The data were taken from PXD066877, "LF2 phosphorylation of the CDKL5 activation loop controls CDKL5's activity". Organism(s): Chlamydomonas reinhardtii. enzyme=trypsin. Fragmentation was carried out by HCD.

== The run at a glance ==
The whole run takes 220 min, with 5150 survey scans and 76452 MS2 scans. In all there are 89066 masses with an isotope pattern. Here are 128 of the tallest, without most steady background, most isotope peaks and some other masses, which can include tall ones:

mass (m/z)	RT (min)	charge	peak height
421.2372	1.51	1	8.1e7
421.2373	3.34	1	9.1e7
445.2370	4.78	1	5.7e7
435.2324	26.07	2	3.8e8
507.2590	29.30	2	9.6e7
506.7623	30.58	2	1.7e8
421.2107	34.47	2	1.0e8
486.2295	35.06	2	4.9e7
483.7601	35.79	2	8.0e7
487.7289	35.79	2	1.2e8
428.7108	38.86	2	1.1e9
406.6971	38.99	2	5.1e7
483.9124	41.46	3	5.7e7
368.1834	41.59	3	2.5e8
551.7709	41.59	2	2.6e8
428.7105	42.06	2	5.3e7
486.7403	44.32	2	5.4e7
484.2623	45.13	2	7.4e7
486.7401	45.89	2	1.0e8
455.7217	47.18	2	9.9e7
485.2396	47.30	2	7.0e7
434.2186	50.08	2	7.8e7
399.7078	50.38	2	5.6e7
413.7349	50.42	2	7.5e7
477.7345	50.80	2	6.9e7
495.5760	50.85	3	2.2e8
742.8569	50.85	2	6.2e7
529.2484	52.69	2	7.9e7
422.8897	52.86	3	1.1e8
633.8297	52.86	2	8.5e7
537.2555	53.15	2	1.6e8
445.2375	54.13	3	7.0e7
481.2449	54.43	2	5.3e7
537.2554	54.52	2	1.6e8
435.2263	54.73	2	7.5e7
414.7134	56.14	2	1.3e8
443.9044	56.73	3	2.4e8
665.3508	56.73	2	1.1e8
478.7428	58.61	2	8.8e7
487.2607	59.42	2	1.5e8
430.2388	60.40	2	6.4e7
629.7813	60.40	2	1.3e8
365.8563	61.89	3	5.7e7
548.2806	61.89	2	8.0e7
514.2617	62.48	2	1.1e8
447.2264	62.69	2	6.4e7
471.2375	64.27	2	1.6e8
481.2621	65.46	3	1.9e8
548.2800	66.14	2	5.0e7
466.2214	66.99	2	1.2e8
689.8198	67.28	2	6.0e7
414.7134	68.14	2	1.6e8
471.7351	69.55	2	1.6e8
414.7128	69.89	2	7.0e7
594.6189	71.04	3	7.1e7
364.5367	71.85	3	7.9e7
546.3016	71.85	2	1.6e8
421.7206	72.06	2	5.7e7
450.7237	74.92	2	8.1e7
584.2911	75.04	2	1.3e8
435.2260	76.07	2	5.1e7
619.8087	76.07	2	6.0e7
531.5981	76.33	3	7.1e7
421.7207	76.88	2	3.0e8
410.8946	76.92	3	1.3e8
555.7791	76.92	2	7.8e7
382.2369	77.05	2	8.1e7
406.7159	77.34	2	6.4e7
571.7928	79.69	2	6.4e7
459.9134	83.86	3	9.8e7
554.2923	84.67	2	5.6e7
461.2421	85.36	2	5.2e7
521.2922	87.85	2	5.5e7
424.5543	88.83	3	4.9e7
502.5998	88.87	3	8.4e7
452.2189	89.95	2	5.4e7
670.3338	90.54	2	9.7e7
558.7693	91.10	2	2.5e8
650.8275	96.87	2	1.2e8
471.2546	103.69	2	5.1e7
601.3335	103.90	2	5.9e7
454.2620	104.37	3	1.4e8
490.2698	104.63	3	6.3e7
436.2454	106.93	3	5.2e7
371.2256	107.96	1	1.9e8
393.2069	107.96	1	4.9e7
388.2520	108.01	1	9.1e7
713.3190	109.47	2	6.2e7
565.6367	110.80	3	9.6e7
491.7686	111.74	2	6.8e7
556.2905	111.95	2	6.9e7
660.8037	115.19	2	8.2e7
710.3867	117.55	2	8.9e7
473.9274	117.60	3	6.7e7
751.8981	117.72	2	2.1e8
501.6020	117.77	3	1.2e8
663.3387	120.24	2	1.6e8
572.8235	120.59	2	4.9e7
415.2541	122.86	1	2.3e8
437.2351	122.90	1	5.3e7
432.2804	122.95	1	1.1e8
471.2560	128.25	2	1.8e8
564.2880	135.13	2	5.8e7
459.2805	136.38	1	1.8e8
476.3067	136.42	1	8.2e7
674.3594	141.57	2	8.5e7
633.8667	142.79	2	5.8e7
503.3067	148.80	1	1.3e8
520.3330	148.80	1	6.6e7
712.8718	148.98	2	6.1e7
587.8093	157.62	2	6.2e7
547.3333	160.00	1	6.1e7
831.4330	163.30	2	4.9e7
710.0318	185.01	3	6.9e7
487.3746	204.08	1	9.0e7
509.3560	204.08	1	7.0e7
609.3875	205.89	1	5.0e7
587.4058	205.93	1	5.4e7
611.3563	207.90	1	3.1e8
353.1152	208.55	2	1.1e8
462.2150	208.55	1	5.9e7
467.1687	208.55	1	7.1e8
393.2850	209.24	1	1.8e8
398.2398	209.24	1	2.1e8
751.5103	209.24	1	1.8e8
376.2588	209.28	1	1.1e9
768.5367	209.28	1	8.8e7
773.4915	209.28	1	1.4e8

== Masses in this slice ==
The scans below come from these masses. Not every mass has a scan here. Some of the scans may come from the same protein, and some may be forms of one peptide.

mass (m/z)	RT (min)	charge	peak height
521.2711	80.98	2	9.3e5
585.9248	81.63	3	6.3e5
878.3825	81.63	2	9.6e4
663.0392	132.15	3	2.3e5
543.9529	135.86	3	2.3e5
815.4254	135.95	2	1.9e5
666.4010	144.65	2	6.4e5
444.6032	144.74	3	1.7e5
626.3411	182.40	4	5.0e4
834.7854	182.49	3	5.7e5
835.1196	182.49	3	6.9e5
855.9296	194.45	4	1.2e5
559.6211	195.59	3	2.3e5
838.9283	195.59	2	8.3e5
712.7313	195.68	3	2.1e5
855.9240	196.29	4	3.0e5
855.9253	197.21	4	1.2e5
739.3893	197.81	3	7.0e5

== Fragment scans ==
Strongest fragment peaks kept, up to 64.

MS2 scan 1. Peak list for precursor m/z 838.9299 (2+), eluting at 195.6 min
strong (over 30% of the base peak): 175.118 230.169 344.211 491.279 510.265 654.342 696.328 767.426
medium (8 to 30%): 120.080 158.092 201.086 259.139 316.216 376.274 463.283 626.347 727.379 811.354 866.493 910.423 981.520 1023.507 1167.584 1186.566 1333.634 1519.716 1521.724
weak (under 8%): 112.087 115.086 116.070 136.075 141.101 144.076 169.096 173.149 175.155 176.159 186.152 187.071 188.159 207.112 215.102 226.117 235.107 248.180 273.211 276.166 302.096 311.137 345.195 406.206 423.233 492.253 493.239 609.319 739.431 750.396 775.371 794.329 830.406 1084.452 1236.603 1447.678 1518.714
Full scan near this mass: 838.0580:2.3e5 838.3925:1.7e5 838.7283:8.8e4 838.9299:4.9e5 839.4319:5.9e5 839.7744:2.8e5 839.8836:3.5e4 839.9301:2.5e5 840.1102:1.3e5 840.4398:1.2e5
Fragment annotation:
112.087	immonium R-17
120.080	immonium F
136.075	immonium Y
158.092	y(1)-17
175.118	y(1)
187.071	internal-DA
207.112	internal-SF-28
215.102	internal-VD
230.169	intact tag
235.107	internal-SF
259.139	y(2)-17
276.166	y(2)
302.096	internal-DAD
311.137	internal-FY
316.216	a(1)
344.211	b(1)
406.206	y(3)-17
423.233	y(3)
463.283	a(2)
491.279	b(2)
492.253	y(4)-18
493.239	y(4)-17
510.265	y(4)
626.347	a(3)
654.342	b(3)
696.328	y(6)
739.431	a(4)
750.396	b(4)-17
767.426	b(4)
794.329	y(7)-17
811.354	y(7)
830.406	precursor-17(2+)
866.493	b(5)
910.423	y(8)
981.520	b(6)
1023.507	y(9)
1167.584	b(8)
1186.566	y(10)
1236.603	b(9)-18
1333.634	y(11)
Best hit: [TMT6plex]-NFYLVDADSFTR
Chance of being right: 0.99
Protein: RIB72 protein (CHLRE_02g091700v5, Q8LKK4)

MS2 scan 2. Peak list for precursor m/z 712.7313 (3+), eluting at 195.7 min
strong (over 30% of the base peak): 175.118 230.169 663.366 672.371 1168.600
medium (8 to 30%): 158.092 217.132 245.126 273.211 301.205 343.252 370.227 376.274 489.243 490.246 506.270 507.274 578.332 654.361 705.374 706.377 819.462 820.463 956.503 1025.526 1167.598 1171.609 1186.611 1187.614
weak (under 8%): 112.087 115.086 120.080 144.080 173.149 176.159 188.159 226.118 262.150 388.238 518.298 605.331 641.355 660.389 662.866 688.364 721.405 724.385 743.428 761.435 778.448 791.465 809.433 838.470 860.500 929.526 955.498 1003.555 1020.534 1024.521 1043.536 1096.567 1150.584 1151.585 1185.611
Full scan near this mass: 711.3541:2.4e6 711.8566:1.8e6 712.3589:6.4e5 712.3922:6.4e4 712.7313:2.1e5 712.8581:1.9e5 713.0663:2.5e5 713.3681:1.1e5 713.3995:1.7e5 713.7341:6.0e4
Fragment annotation:
230.169	intact tag
343.252	b(1)
376.274	y(1)
578.332	y(3)
660.389	b(4)
743.428	b(5)-18
761.435	b(5)
778.448	y(5)
860.500	b(6)
1003.555	y(7)
1020.534	b(7)
Best hit: [TMT6plex]-LPGYTVC[Carbamidomethyl]LPQSLSDK[TMT6plex]
Chance of being right: 0.90
Protein: RIB72 protein (CHLRE_02g091700v5, Q8LKK4)

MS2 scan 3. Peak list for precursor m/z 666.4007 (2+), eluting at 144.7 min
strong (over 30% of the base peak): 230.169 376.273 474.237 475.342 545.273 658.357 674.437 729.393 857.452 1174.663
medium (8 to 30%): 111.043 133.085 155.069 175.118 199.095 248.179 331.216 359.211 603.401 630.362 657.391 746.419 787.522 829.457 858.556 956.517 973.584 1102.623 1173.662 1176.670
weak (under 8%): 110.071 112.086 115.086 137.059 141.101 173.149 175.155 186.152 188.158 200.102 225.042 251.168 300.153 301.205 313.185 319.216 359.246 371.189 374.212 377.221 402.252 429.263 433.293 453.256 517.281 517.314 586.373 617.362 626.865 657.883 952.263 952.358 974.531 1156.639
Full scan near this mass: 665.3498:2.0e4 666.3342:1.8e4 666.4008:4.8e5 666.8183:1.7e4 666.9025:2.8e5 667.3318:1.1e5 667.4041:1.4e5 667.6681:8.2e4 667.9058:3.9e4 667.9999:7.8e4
Fragment annotation:
200.102	internal-AQ
230.169	intact tag
300.153	internal-DAL
313.185	internal-LAQ
331.216	a(1)
359.211	b(1)
359.246	y(1)-17
371.189	internal-DALA
376.273	y(1)
474.237	b(2)
475.342	y(2)
517.281	a(3)
545.273	b(3)
586.373	y(3)-17
603.401	y(3)
630.362	a(4)
657.391	precursor-18(2+)
657.883	precursor-17(2+)
658.357	b(4)
674.437	y(4)
729.393	b(5)
787.522	y(5)
829.457	a(6)
857.452	b(6)
858.556	y(6)
956.517	b(7)
973.584	y(7)
Best hit: [TMT6plex]-EDALAQVK[TMT6plex]
Chance of being right: 0.99
Protein: RIB72 protein (CHLRE_02g091700v5, Q8LKK4)

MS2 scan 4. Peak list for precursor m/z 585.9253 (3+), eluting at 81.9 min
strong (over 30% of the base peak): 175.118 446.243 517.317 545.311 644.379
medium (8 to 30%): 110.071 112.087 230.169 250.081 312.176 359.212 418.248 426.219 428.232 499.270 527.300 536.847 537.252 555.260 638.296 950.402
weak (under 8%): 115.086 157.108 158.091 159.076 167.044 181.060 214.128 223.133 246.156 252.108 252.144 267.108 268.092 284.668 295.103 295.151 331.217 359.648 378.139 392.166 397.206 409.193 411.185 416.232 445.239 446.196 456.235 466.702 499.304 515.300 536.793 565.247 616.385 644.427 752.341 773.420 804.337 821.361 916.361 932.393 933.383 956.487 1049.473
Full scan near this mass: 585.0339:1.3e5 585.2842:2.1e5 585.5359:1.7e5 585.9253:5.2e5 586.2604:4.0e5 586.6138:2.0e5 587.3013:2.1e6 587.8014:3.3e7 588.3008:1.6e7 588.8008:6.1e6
Fragment annotation:
110.071	immonium H
112.087	immonium R-17
157.108	y(1)-18
158.091	y(1)-17
175.118	y(1)
230.169	intact tag
252.108	internal-NH
295.151	y(2)-17
312.176	y(2)
331.217	a(1)
359.212	b(1)
409.193	y(3)-17
418.248	a(2)
426.219	y(3)
428.232	b(2)-18
446.243	b(2)
517.317	a(3)
527.300	b(3)-18
537.252	y(4)-18
545.311	b(3)
555.260	y(4)
616.385	a(4)
638.296	y(5)-64
644.379	b(4)
752.341	y(6)-64
773.420	b(5)
956.487	b(7)-98
Best hit: [TMT6plex]-ESVVES[Phospho]NM[Oxidation]ENHR
Chance of being right: 0.99
Protein: RIB72 protein (CHLRE_02g091700v5, Q8LKK4)

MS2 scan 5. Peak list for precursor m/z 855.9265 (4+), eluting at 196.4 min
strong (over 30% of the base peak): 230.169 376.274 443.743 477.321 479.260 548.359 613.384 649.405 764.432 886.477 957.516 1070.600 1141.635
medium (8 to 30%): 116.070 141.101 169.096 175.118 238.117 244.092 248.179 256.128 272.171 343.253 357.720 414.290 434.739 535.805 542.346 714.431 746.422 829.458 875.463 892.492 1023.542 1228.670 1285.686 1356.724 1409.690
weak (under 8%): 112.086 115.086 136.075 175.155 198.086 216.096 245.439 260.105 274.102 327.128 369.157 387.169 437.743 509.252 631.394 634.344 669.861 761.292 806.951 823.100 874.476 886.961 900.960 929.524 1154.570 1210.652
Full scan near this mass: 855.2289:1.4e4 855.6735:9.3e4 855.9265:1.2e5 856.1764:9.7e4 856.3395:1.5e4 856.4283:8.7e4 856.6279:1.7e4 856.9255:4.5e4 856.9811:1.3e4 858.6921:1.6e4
Fragment annotation:
141.101	internal-PA-28
169.096	internal-PA
198.086	internal-ASG-18
216.096	internal-ASG
230.169	intact tag
238.117	internal-PAS-18
244.092	internal-QD
256.128	internal-PAS
260.105	internal-MQ
274.102	internal-TDG
343.253	b(1)
376.274	y(1)
387.169	internal-PASM
414.290	b(2)
437.743	y(6)-18(2+)
477.321	y(2)
542.346	b(3)
548.359	y(3)
613.384	b(4)
631.394	y(4)-18
649.405	y(4)
714.431	b(5)
746.422	y(5)-18
764.432	y(5)
829.458	b(6)
874.476	y(6)-18
875.463	y(6)-17
886.477	b(7)
892.492	y(6)
929.524	a(8)
957.516	b(8)
1070.600	b(9)
1141.635	b(10)
1154.570	y(8)
1210.652	b(11)-18
1228.670	b(11)
1285.686	b(12)
1356.724	b(13)
1409.690	y(11)
Best hit: [TMT6plex]-IAQATDGALASGAM[Oxidation]GT[Phospho]GVLPASMMQDTATK[TMT6plex] as its M+1 isotope
Chance of being right: 0.90
Alternatives: [TMT6plex]-IAQATDGALASGAM[Oxidation]GTGVLPAS[Phospho]MMQDTATK[TMT6plex] as its M+1 isotope, probability 0.05
Protein: RIB72 protein (CHLRE_02g091700v5, Q8LKK4)

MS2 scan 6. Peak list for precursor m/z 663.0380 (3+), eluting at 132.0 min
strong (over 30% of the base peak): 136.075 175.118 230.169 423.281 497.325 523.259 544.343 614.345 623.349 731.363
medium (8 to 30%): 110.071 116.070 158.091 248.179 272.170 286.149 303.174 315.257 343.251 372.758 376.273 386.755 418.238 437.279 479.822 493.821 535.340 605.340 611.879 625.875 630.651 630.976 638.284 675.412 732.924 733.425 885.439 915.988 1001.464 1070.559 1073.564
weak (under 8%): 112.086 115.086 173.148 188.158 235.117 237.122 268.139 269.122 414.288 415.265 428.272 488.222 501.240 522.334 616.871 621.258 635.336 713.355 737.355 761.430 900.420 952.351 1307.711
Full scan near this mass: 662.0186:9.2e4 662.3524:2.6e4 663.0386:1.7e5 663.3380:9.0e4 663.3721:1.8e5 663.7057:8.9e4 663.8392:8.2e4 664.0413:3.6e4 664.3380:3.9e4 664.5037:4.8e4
Fragment annotation:
112.086	immonium R-17
136.075	immonium Y
158.091	y(1)-17
175.118	y(1)
230.169	intact tag
286.149	y(2)-17
303.174	y(2)
386.755	b(3)(2+)
428.272	b(4)-18(2+)
437.279	b(4)(2+)
493.821	b(5)(2+)
501.240	y(8)(2+)
523.259	y(4)
535.340	b(6)-18(2+)
544.343	b(6)(2+)
616.871	b(7)-18(2+)
621.258	y(5)-17
625.875	b(7)(2+)
638.284	y(5)
675.412	b(8)(2+)
732.924	b(9)(2+)
733.425	b(9)(2+)+i
737.355	y(6)
761.430	b(10)(2+)
900.420	y(7)
1001.464	y(8)
Best hit: [TMT6plex]-K[TMT6plex]GQTLTYVN[Deamidated]GYQR
Chance of being right: 0.99
Protein: RIB72 protein (CHLRE_02g091700v5, Q8LKK4)

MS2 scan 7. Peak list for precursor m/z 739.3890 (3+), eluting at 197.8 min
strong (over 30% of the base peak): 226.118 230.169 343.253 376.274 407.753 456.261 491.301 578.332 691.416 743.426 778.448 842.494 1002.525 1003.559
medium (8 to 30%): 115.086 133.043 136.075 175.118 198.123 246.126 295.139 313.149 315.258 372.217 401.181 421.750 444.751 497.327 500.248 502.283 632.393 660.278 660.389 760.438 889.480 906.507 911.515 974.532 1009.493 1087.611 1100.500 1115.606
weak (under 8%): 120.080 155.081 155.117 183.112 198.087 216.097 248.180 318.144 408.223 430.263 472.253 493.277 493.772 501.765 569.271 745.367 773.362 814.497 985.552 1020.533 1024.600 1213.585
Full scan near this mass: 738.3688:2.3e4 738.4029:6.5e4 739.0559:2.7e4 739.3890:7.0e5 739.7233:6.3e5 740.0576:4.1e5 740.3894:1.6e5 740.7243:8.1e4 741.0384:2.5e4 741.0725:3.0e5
Relative to scan 2, this peptide measures about 79.97 Da heavier. Shared peaks include scan 2's b(1), b(4), y(1), y(3), y(5) and y(7). Moved by the same mass: that scan's b(7) to 1100.500.
Fragment annotation:
133.043	immonium C(cam)
136.075	immonium Y
155.081	internal-PG
198.087	internal-QS-18
198.123	internal-PQ-28
216.097	internal-QS
226.118	internal-PQ
230.169	intact tag
295.139	internal-PQS-18
313.149	internal-PQS
315.258	a(1)
318.144	internal-PGY
343.253	b(1)
376.274	y(1)
444.751	y(6)-18(2+)
491.301	y(2)
493.277	y(7)-18(2+)
493.772	y(7)-17(2+)
497.327	b(3)
502.283	y(7)(2+)
578.332	y(3)
632.393	a(4)
660.389	b(4)
691.416	y(4)
743.426	b(5)-98
760.438	y(5)-18
778.448	y(5)
842.494	b(6)-98
889.480	y(6)-17
906.507	y(6)
985.552	y(7)-18
1002.525	b(7)-98
1003.559	y(7)
1100.500	b(7)
1115.606	b(8)-98
1213.585	b(8)
Best hit: [TMT6plex]-LPGYT[Phospho]VC[Carbamidomethyl]LPQSLSDK[TMT6plex]
Chance of being right: 0.99
Protein: RIB72 protein (CHLRE_02g091700v5, Q8LKK4)

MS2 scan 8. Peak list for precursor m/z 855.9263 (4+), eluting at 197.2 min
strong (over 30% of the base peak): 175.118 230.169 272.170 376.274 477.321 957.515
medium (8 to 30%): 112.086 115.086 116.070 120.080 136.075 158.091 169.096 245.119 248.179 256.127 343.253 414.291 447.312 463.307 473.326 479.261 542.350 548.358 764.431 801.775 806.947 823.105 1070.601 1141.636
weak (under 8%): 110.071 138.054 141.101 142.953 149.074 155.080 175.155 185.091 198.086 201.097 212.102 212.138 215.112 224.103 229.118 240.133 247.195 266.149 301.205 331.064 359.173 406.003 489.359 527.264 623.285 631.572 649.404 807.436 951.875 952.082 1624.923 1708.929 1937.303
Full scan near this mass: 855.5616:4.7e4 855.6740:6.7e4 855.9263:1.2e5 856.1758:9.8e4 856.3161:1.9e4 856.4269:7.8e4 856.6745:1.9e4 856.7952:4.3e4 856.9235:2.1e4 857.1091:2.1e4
Fragment annotation:
230.169	intact tag
256.127	internal-PAS
343.253	b(1)
376.274	y(1)
414.291	b(2)
477.321	y(2)
542.350	b(3)
548.358	y(3)
649.404	y(4)
764.431	y(5)
957.515	b(8)
1070.601	b(9)
1141.636	b(10)
Best hit: [TMT6plex]-IAQATDGALAS[Phospho]GAMGTGVLPASMM[Oxidation]QDTATK[TMT6plex] as its M+1 isotope
Chance of being right: 0.30
Alternatives: [TMT6plex]-IAQATDGALAS[Phospho]GAMGTGVLPASM[Oxidation]MQDTATK[TMT6plex] as its M+1 isotope, probability 0.25; [TMT6plex]-IAQATDGALAS[Phospho]GAM[Oxidation]GTGVLPASMMQDTATK[TMT6plex] as its M+1 isotope, probability 0.15; [TMT6plex]-IAQATDGALASGAM[Oxidation]GTGVLPAS[Phospho]MMQDTATK[TMT6plex] as its M+1 isotope, probability 0.10; other, probability 0.20
Protein: RIB72 protein (CHLRE_02g091700v5, Q8LKK4), if the peptide is right

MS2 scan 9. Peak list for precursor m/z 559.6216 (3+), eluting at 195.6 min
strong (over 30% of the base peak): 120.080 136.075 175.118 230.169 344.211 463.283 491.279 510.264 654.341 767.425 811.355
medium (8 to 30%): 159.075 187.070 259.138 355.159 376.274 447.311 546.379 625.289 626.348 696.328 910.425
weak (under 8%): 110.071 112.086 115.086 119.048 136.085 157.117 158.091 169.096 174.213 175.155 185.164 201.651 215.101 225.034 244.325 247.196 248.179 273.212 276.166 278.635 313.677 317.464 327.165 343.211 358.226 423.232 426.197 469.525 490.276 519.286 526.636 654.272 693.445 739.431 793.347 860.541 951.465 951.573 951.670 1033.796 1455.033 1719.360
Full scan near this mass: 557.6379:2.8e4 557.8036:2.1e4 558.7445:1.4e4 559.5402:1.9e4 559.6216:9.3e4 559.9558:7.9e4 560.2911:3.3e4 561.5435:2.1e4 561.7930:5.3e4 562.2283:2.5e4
The same neutral mass as scan 1, in a different charge state and at about the same time. Recurring here: that scan's b(4), y(1), y(2), y(3), y(4), y(6), y(7) and y(8).
Fragment annotation:
112.086	immonium R-17
120.080	immonium F
136.075	immonium Y
158.091	y(1)-17
159.075	internal-DA-28
175.118	y(1)
187.070	internal-DA
215.101	internal-VD
230.169	intact tag
259.138	y(2)-17
276.166	y(2)
344.211	b(1)
423.232	y(3)
463.283	a(2)
491.279	b(2)
510.264	y(4)
625.289	y(5)
626.348	a(3)
654.341	b(3)
696.328	y(6)
739.431	a(4)
767.425	b(4)
793.347	y(7)-18
811.355	y(7)
910.425	y(8)
Best hit: [TMT6plex]-NFYLVDADSFTR
Chance of being right: 0.99
Protein: RIB72 protein (CHLRE_02g091700v5, Q8LKK4)

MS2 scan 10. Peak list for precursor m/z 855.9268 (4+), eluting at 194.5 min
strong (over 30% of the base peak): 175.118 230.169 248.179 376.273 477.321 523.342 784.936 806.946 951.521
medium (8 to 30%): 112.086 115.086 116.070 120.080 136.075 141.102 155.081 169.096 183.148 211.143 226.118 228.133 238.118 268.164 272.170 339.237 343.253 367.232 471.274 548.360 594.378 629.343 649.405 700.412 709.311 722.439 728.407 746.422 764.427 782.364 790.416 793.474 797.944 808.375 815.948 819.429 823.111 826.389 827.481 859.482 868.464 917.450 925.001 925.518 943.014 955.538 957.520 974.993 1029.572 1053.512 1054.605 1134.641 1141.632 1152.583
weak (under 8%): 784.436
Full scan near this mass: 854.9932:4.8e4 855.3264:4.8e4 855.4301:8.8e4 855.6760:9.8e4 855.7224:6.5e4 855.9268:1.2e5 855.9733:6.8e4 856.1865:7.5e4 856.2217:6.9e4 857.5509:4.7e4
Fragment annotation:
230.169	intact tag
343.253	b(1)
376.273	y(1)
477.321	y(2)
548.360	y(3)
649.405	y(4)
746.422	y(5)-18
764.427	y(5)
819.429	y(13)(2+)
868.464	b(7)-18
957.520	b(8)
1141.632	b(10)
Best hit: [TMT6plex]-IAQATDGALAS[Phospho]GAMGTGVLPASM[Oxidation]MQDTATK[TMT6plex] as its M+1 isotope
Chance of being right: 0.30
Alternatives: [TMT6plex]-IAQATDGALASGAMGTGVLPAS[Phospho]M[Oxidation]MQDTATK[TMT6plex] as its M+1 isotope, probability 0.15; [TMT6plex]-IAQATDGALASGAMGT[Phospho]GVLPASMM[Oxidation]QDTATK[TMT6plex] as its M+1 isotope, probability 0.15; [TMT6plex]-IAQATDGALASGAMGT[Phospho]GVLPASM[Oxidation]MQDTATK[TMT6plex] as its M+1 isotope, probability 0.15; other, probability 0.25
Protein: RIB72 protein (CHLRE_02g091700v5, Q8LKK4), if the peptide is right

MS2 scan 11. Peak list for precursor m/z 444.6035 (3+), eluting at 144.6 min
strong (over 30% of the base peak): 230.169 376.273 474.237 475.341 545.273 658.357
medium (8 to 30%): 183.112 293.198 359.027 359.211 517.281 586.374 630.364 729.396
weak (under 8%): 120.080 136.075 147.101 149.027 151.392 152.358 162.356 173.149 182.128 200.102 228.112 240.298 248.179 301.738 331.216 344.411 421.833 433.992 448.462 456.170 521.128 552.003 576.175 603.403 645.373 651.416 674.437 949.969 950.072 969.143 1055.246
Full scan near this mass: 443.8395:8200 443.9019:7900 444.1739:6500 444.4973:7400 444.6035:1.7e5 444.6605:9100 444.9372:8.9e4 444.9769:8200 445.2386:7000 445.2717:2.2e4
Same neutral mass as scan 3, at another charge and at about the same time. The peaks in common include scan 3's b(2), b(3), b(4), b(5), y(1), y(2), y(3) and y(4).
Fragment annotation:
200.102	internal-AQ
230.169	intact tag
331.216	a(1)
359.211	b(1)
376.273	y(1)
474.237	b(2)
475.341	y(2)
517.281	a(3)
545.273	b(3)
586.374	y(3)-17
603.403	y(3)
630.364	a(4)
658.357	b(4)
674.437	y(4)
729.396	b(5)
Best hit: [TMT6plex]-EDALAQVK[TMT6plex]
Chance of being right: 0.99
Protein: RIB72 protein (CHLRE_02g091700v5, Q8LKK4)

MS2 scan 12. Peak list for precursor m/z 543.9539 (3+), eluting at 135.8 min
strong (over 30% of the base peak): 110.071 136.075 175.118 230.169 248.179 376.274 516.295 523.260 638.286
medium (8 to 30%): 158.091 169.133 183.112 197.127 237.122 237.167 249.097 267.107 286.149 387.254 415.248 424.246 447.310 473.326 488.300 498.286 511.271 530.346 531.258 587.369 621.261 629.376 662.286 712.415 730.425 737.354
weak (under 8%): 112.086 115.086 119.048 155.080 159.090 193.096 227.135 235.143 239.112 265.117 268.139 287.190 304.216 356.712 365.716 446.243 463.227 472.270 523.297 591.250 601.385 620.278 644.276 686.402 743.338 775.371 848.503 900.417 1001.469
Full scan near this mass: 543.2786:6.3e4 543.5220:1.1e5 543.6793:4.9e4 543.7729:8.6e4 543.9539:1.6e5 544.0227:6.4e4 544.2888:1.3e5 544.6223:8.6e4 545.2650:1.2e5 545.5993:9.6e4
Compared with scan 6, this peptide measures about 357.25 Da lighter. The peaks in common include that scan's y(1), y(4), y(5), y(6), y(7) and y(8).
Fragment annotation:
112.086	immonium R-17
136.075	immonium Y
158.091	y(1)-17
175.118	y(1)
230.169	intact tag
237.122	internal-TY-28
265.117	internal-TY
286.149	y(2)-17
287.190	b(1)
387.254	a(2)
415.248	b(2)
488.300	a(3)
498.286	b(3)-18
516.295	b(3)
523.260	y(4)
601.385	a(4)
621.261	y(5)-17
629.376	b(4)
638.286	y(5)
712.415	b(5)-18
730.425	b(5)
737.354	y(6)
900.417	y(7)
1001.469	y(8)
Best hit: [TMT6plex]-GQTLTYVN[Deamidated]GYQR
Chance of being right: 0.99
Protein: RIB72 protein (CHLRE_02g091700v5, Q8LKK4)

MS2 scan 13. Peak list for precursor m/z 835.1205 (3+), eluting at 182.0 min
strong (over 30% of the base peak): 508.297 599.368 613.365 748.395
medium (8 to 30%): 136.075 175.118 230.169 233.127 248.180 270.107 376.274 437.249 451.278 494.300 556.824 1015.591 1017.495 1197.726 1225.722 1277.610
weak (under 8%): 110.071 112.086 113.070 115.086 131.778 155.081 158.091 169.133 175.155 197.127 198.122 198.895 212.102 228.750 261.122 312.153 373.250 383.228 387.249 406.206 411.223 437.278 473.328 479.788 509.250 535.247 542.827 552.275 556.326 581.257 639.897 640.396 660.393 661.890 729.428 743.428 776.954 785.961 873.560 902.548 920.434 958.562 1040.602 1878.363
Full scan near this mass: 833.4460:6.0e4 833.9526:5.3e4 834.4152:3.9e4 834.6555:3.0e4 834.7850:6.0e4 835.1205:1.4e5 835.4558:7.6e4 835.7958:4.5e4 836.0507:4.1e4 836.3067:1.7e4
Fragment annotation:
112.086	immonium R-17
136.075	immonium Y
155.081	internal-GP
158.091	y(1)-17
169.133	internal-PV-28
175.118	y(1)
197.127	internal-PV
212.102	internal-GGP
230.169	intact tag
233.127	internal-PY-28
261.122	internal-PY
270.107	internal-PGD
312.153	internal-DPV
387.249	b(3)(2+)
411.223	internal-PVDV
437.249	y(3)
451.278	b(4)(2+)
479.788	b(5)(2+)
508.297	b(6)(2+)
509.250	y(9)(2+)
535.247	y(4)-17
552.275	y(4)
556.824	b(7)(2+)
581.257	internal-PGDPVD
613.365	b(8)(2+)
661.890	b(9)(2+)
743.428	b(10)(2+)
748.395	y(6)
920.434	y(8)
958.562	b(5)
1015.591	b(6)
1017.495	y(9)
1197.726	a(8)
1225.722	b(8)
1277.610	y(11)
Best hit: [TMT6plex]-GK[TMT6plex]EQGGPLPYPGDPVDVYR as its M+1 isotope
Chance of being right: 0.99
Protein: RIB72 protein (CHLRE_02g091700v5, Q8LKK4)

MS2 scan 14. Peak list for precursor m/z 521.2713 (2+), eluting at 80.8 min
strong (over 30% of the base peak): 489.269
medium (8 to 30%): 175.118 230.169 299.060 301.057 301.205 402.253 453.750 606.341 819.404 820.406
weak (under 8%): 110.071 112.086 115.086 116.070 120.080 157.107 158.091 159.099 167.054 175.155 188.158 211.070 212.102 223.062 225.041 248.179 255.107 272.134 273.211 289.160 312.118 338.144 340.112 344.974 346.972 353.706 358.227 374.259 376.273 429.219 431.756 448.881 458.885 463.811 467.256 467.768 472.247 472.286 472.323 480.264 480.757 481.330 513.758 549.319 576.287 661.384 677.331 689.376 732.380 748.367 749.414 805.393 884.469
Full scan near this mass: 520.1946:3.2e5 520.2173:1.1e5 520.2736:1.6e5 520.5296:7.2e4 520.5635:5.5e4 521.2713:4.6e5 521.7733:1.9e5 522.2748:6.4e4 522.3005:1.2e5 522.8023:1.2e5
Fragment annotation:
112.086	immonium R-17
120.080	immonium F
157.107	y(1)-18
158.091	y(1)-17
175.118	y(1)
230.169	intact tag
272.134	y(2)-17
273.211	a(1)
289.160	y(2)
301.205	b(1)
374.259	a(2)
402.253	b(2)
429.219	y(4)-64
489.269	precursor-64(2+)
549.319	b(3)
576.287	y(5)-64
606.341	b(4)
677.331	y(6)-64
689.376	b(5)-64
Best hit: [TMT6plex]-ATFGM[Oxidation]NR
Chance of being right: 0.80
Alternatives: other, probability 0.20
Protein: RIB72 protein (CHLRE_02g091700v5, Q8LKK4), if the peptide is right

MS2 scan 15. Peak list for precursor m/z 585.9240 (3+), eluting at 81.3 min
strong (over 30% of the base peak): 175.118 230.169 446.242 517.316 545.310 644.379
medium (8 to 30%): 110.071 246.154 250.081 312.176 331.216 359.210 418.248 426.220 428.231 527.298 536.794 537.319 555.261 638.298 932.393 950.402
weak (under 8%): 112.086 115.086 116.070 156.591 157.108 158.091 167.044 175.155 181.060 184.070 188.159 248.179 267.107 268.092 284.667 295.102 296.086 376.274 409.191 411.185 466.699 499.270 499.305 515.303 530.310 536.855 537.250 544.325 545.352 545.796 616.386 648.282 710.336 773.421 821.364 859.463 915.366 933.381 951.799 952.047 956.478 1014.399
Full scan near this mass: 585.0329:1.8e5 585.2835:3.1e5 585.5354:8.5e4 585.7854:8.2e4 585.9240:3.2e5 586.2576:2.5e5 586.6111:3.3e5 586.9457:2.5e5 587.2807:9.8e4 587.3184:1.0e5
Same precursor as scan 4. Shared peaks include scan 4's b(2), b(3), b(4), b(5), y(1), y(2), y(3) and y(4).
Fragment annotation:
110.071	immonium H
112.086	immonium R-17
156.591	y(2)(2+)
157.108	y(1)-18
158.091	y(1)-17
175.118	y(1)
230.169	intact tag
312.176	y(2)
331.216	a(1)
359.210	b(1)
409.191	y(3)-17
418.248	a(2)
426.220	y(3)
428.231	b(2)-18
446.242	b(2)
517.316	a(3)
527.298	b(3)-18
537.250	y(4)-18
545.310	b(3)
555.261	y(4)
616.386	a(4)
638.298	y(5)-64
644.379	b(4)
773.421	b(5)
956.478	b(7)-98
1014.399	y(8)-98
Best hit: [TMT6plex]-ESVVES[Phospho]NM[Oxidation]ENHR
Chance of being right: 0.99
Protein: RIB72 protein (CHLRE_02g091700v5, Q8LKK4)

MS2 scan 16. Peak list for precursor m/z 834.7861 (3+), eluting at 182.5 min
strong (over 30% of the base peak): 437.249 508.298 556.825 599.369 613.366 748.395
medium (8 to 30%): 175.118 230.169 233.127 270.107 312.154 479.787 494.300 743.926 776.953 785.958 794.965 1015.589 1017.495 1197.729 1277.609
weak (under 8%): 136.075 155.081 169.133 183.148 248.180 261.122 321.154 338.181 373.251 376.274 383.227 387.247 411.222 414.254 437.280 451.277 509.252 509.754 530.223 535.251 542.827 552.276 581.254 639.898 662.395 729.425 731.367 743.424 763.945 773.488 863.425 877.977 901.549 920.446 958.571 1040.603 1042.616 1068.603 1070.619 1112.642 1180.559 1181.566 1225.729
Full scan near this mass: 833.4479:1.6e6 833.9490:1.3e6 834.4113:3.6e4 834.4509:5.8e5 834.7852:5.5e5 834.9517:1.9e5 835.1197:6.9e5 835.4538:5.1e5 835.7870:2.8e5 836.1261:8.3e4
Fragment annotation:
136.075	immonium Y
155.081	internal-GP
175.118	y(1)
230.169	intact tag
233.127	internal-PY-28
261.122	internal-PY
270.107	internal-PGD
312.154	internal-DPV
321.154	y(2)-17
338.181	y(2)
387.247	b(3)(2+)
411.222	internal-PVDV
437.249	y(3)
451.277	b(4)(2+)
479.787	b(5)(2+)
508.298	b(6)(2+)
509.252	y(9)(2+)
509.754	y(9)(2+)+i
530.223	internal-PYPGD
535.251	y(4)-17
552.276	y(4)
556.825	b(7)(2+)
581.254	internal-PGDPVD
613.366	b(8)(2+)
731.367	y(6)-17
743.424	b(10)(2+)
743.926	b(10)(2+)+i
748.395	y(6)
773.488	b(3)
863.425	y(7)
877.977	b(13)(2+)
901.549	b(4)
920.446	y(8)
958.571	b(5)
1015.589	b(6)
1017.495	y(9)
1112.642	b(7)
1180.559	y(10)
1197.729	a(8)
1225.729	b(8)
1277.609	y(11)
Best hit: [TMT6plex]-GK[TMT6plex]EQGGPLPYPGDPVDVYR
Chance of being right: 0.99
Protein: RIB72 protein (CHLRE_02g091700v5, Q8LKK4)

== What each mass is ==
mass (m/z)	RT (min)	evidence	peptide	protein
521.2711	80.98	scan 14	[TMT6plex]-ATFGM[Oxidation]NR (uncertain)	RIB72 protein (Q8LKK4), if the peptide is right
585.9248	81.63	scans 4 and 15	[TMT6plex]-ESVVES[Phospho]NM[Oxidation]ENHR	RIB72 protein (Q8LKK4)
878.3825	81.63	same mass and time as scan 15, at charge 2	[TMT6plex]-ESVVES[Phospho]NM[Oxidation]ENHR	RIB72 protein (Q8LKK4)
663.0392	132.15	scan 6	[TMT6plex]-K[TMT6plex]GQTLTYVN[Deamidated]GYQR	RIB72 protein (Q8LKK4)
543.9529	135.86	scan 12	[TMT6plex]-GQTLTYVN[Deamidated]GYQR	RIB72 protein (Q8LKK4)
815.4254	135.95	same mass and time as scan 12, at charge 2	[TMT6plex]-GQTLTYVN[Deamidated]GYQR	RIB72 protein (Q8LKK4)
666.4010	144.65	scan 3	[TMT6plex]-EDALAQVK[TMT6plex]	RIB72 protein (Q8LKK4)
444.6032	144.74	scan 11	[TMT6plex]-EDALAQVK[TMT6plex]	RIB72 protein (Q8LKK4)
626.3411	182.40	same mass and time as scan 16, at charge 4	[TMT6plex]-GK[TMT6plex]EQGGPLPYPGDPVDVYR	RIB72 protein (Q8LKK4)
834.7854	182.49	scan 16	[TMT6plex]-GK[TMT6plex]EQGGPLPYPGDPVDVYR	RIB72 protein (Q8LKK4)
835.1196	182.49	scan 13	[TMT6plex]-GK[TMT6plex]EQGGPLPYPGDPVDVYR as its M+1 isotope	RIB72 protein (Q8LKK4)
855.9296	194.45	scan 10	[TMT6plex]-IAQATDGALAS[Phospho]GAMGTGVLPASM[Oxidation]MQDTATK[TMT6plex] as its M+1 isotope (only a guess)	RIB72 protein (Q8LKK4), if the peptide is right
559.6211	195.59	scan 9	[TMT6plex]-NFYLVDADSFTR	RIB72 protein (Q8LKK4)
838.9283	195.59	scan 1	[TMT6plex]-NFYLVDADSFTR	RIB72 protein (Q8LKK4)
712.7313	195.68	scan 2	[TMT6plex]-LPGYTVC[Carbamidomethyl]LPQSLSDK[TMT6plex]	RIB72 protein (Q8LKK4)
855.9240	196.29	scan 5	[TMT6plex]-IAQATDGALASGAM[Oxidation]GT[Phospho]GVLPASMMQDTATK[TMT6plex] as its M+1 isotope (site uncertain)	RIB72 protein (Q8LKK4)
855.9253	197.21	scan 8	[TMT6plex]-IAQATDGALAS[Phospho]GAMGTGVLPASMM[Oxidation]QDTATK[TMT6plex] as its M+1 isotope (only a guess)	RIB72 protein (Q8LKK4), if the peptide is right
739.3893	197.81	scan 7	[TMT6plex]-LPGYT[Phospho]VC[Carbamidomethyl]LPQSLSDK[TMT6plex]	RIB72 protein (Q8LKK4)

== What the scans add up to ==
- Scans 1, 2, 3, 4, 5, 6, 7, 9, 11, 12, 13, 15 and 16: 8 peptides of RIB72 protein (CHLRE_02g091700v5, Q8LKK4). These scans cover residues 11-25, 29-49, 55-84, 104-115, 178-189 and 196-214 of its 635 residues. Scans 8, 10 and 14 may belong here too.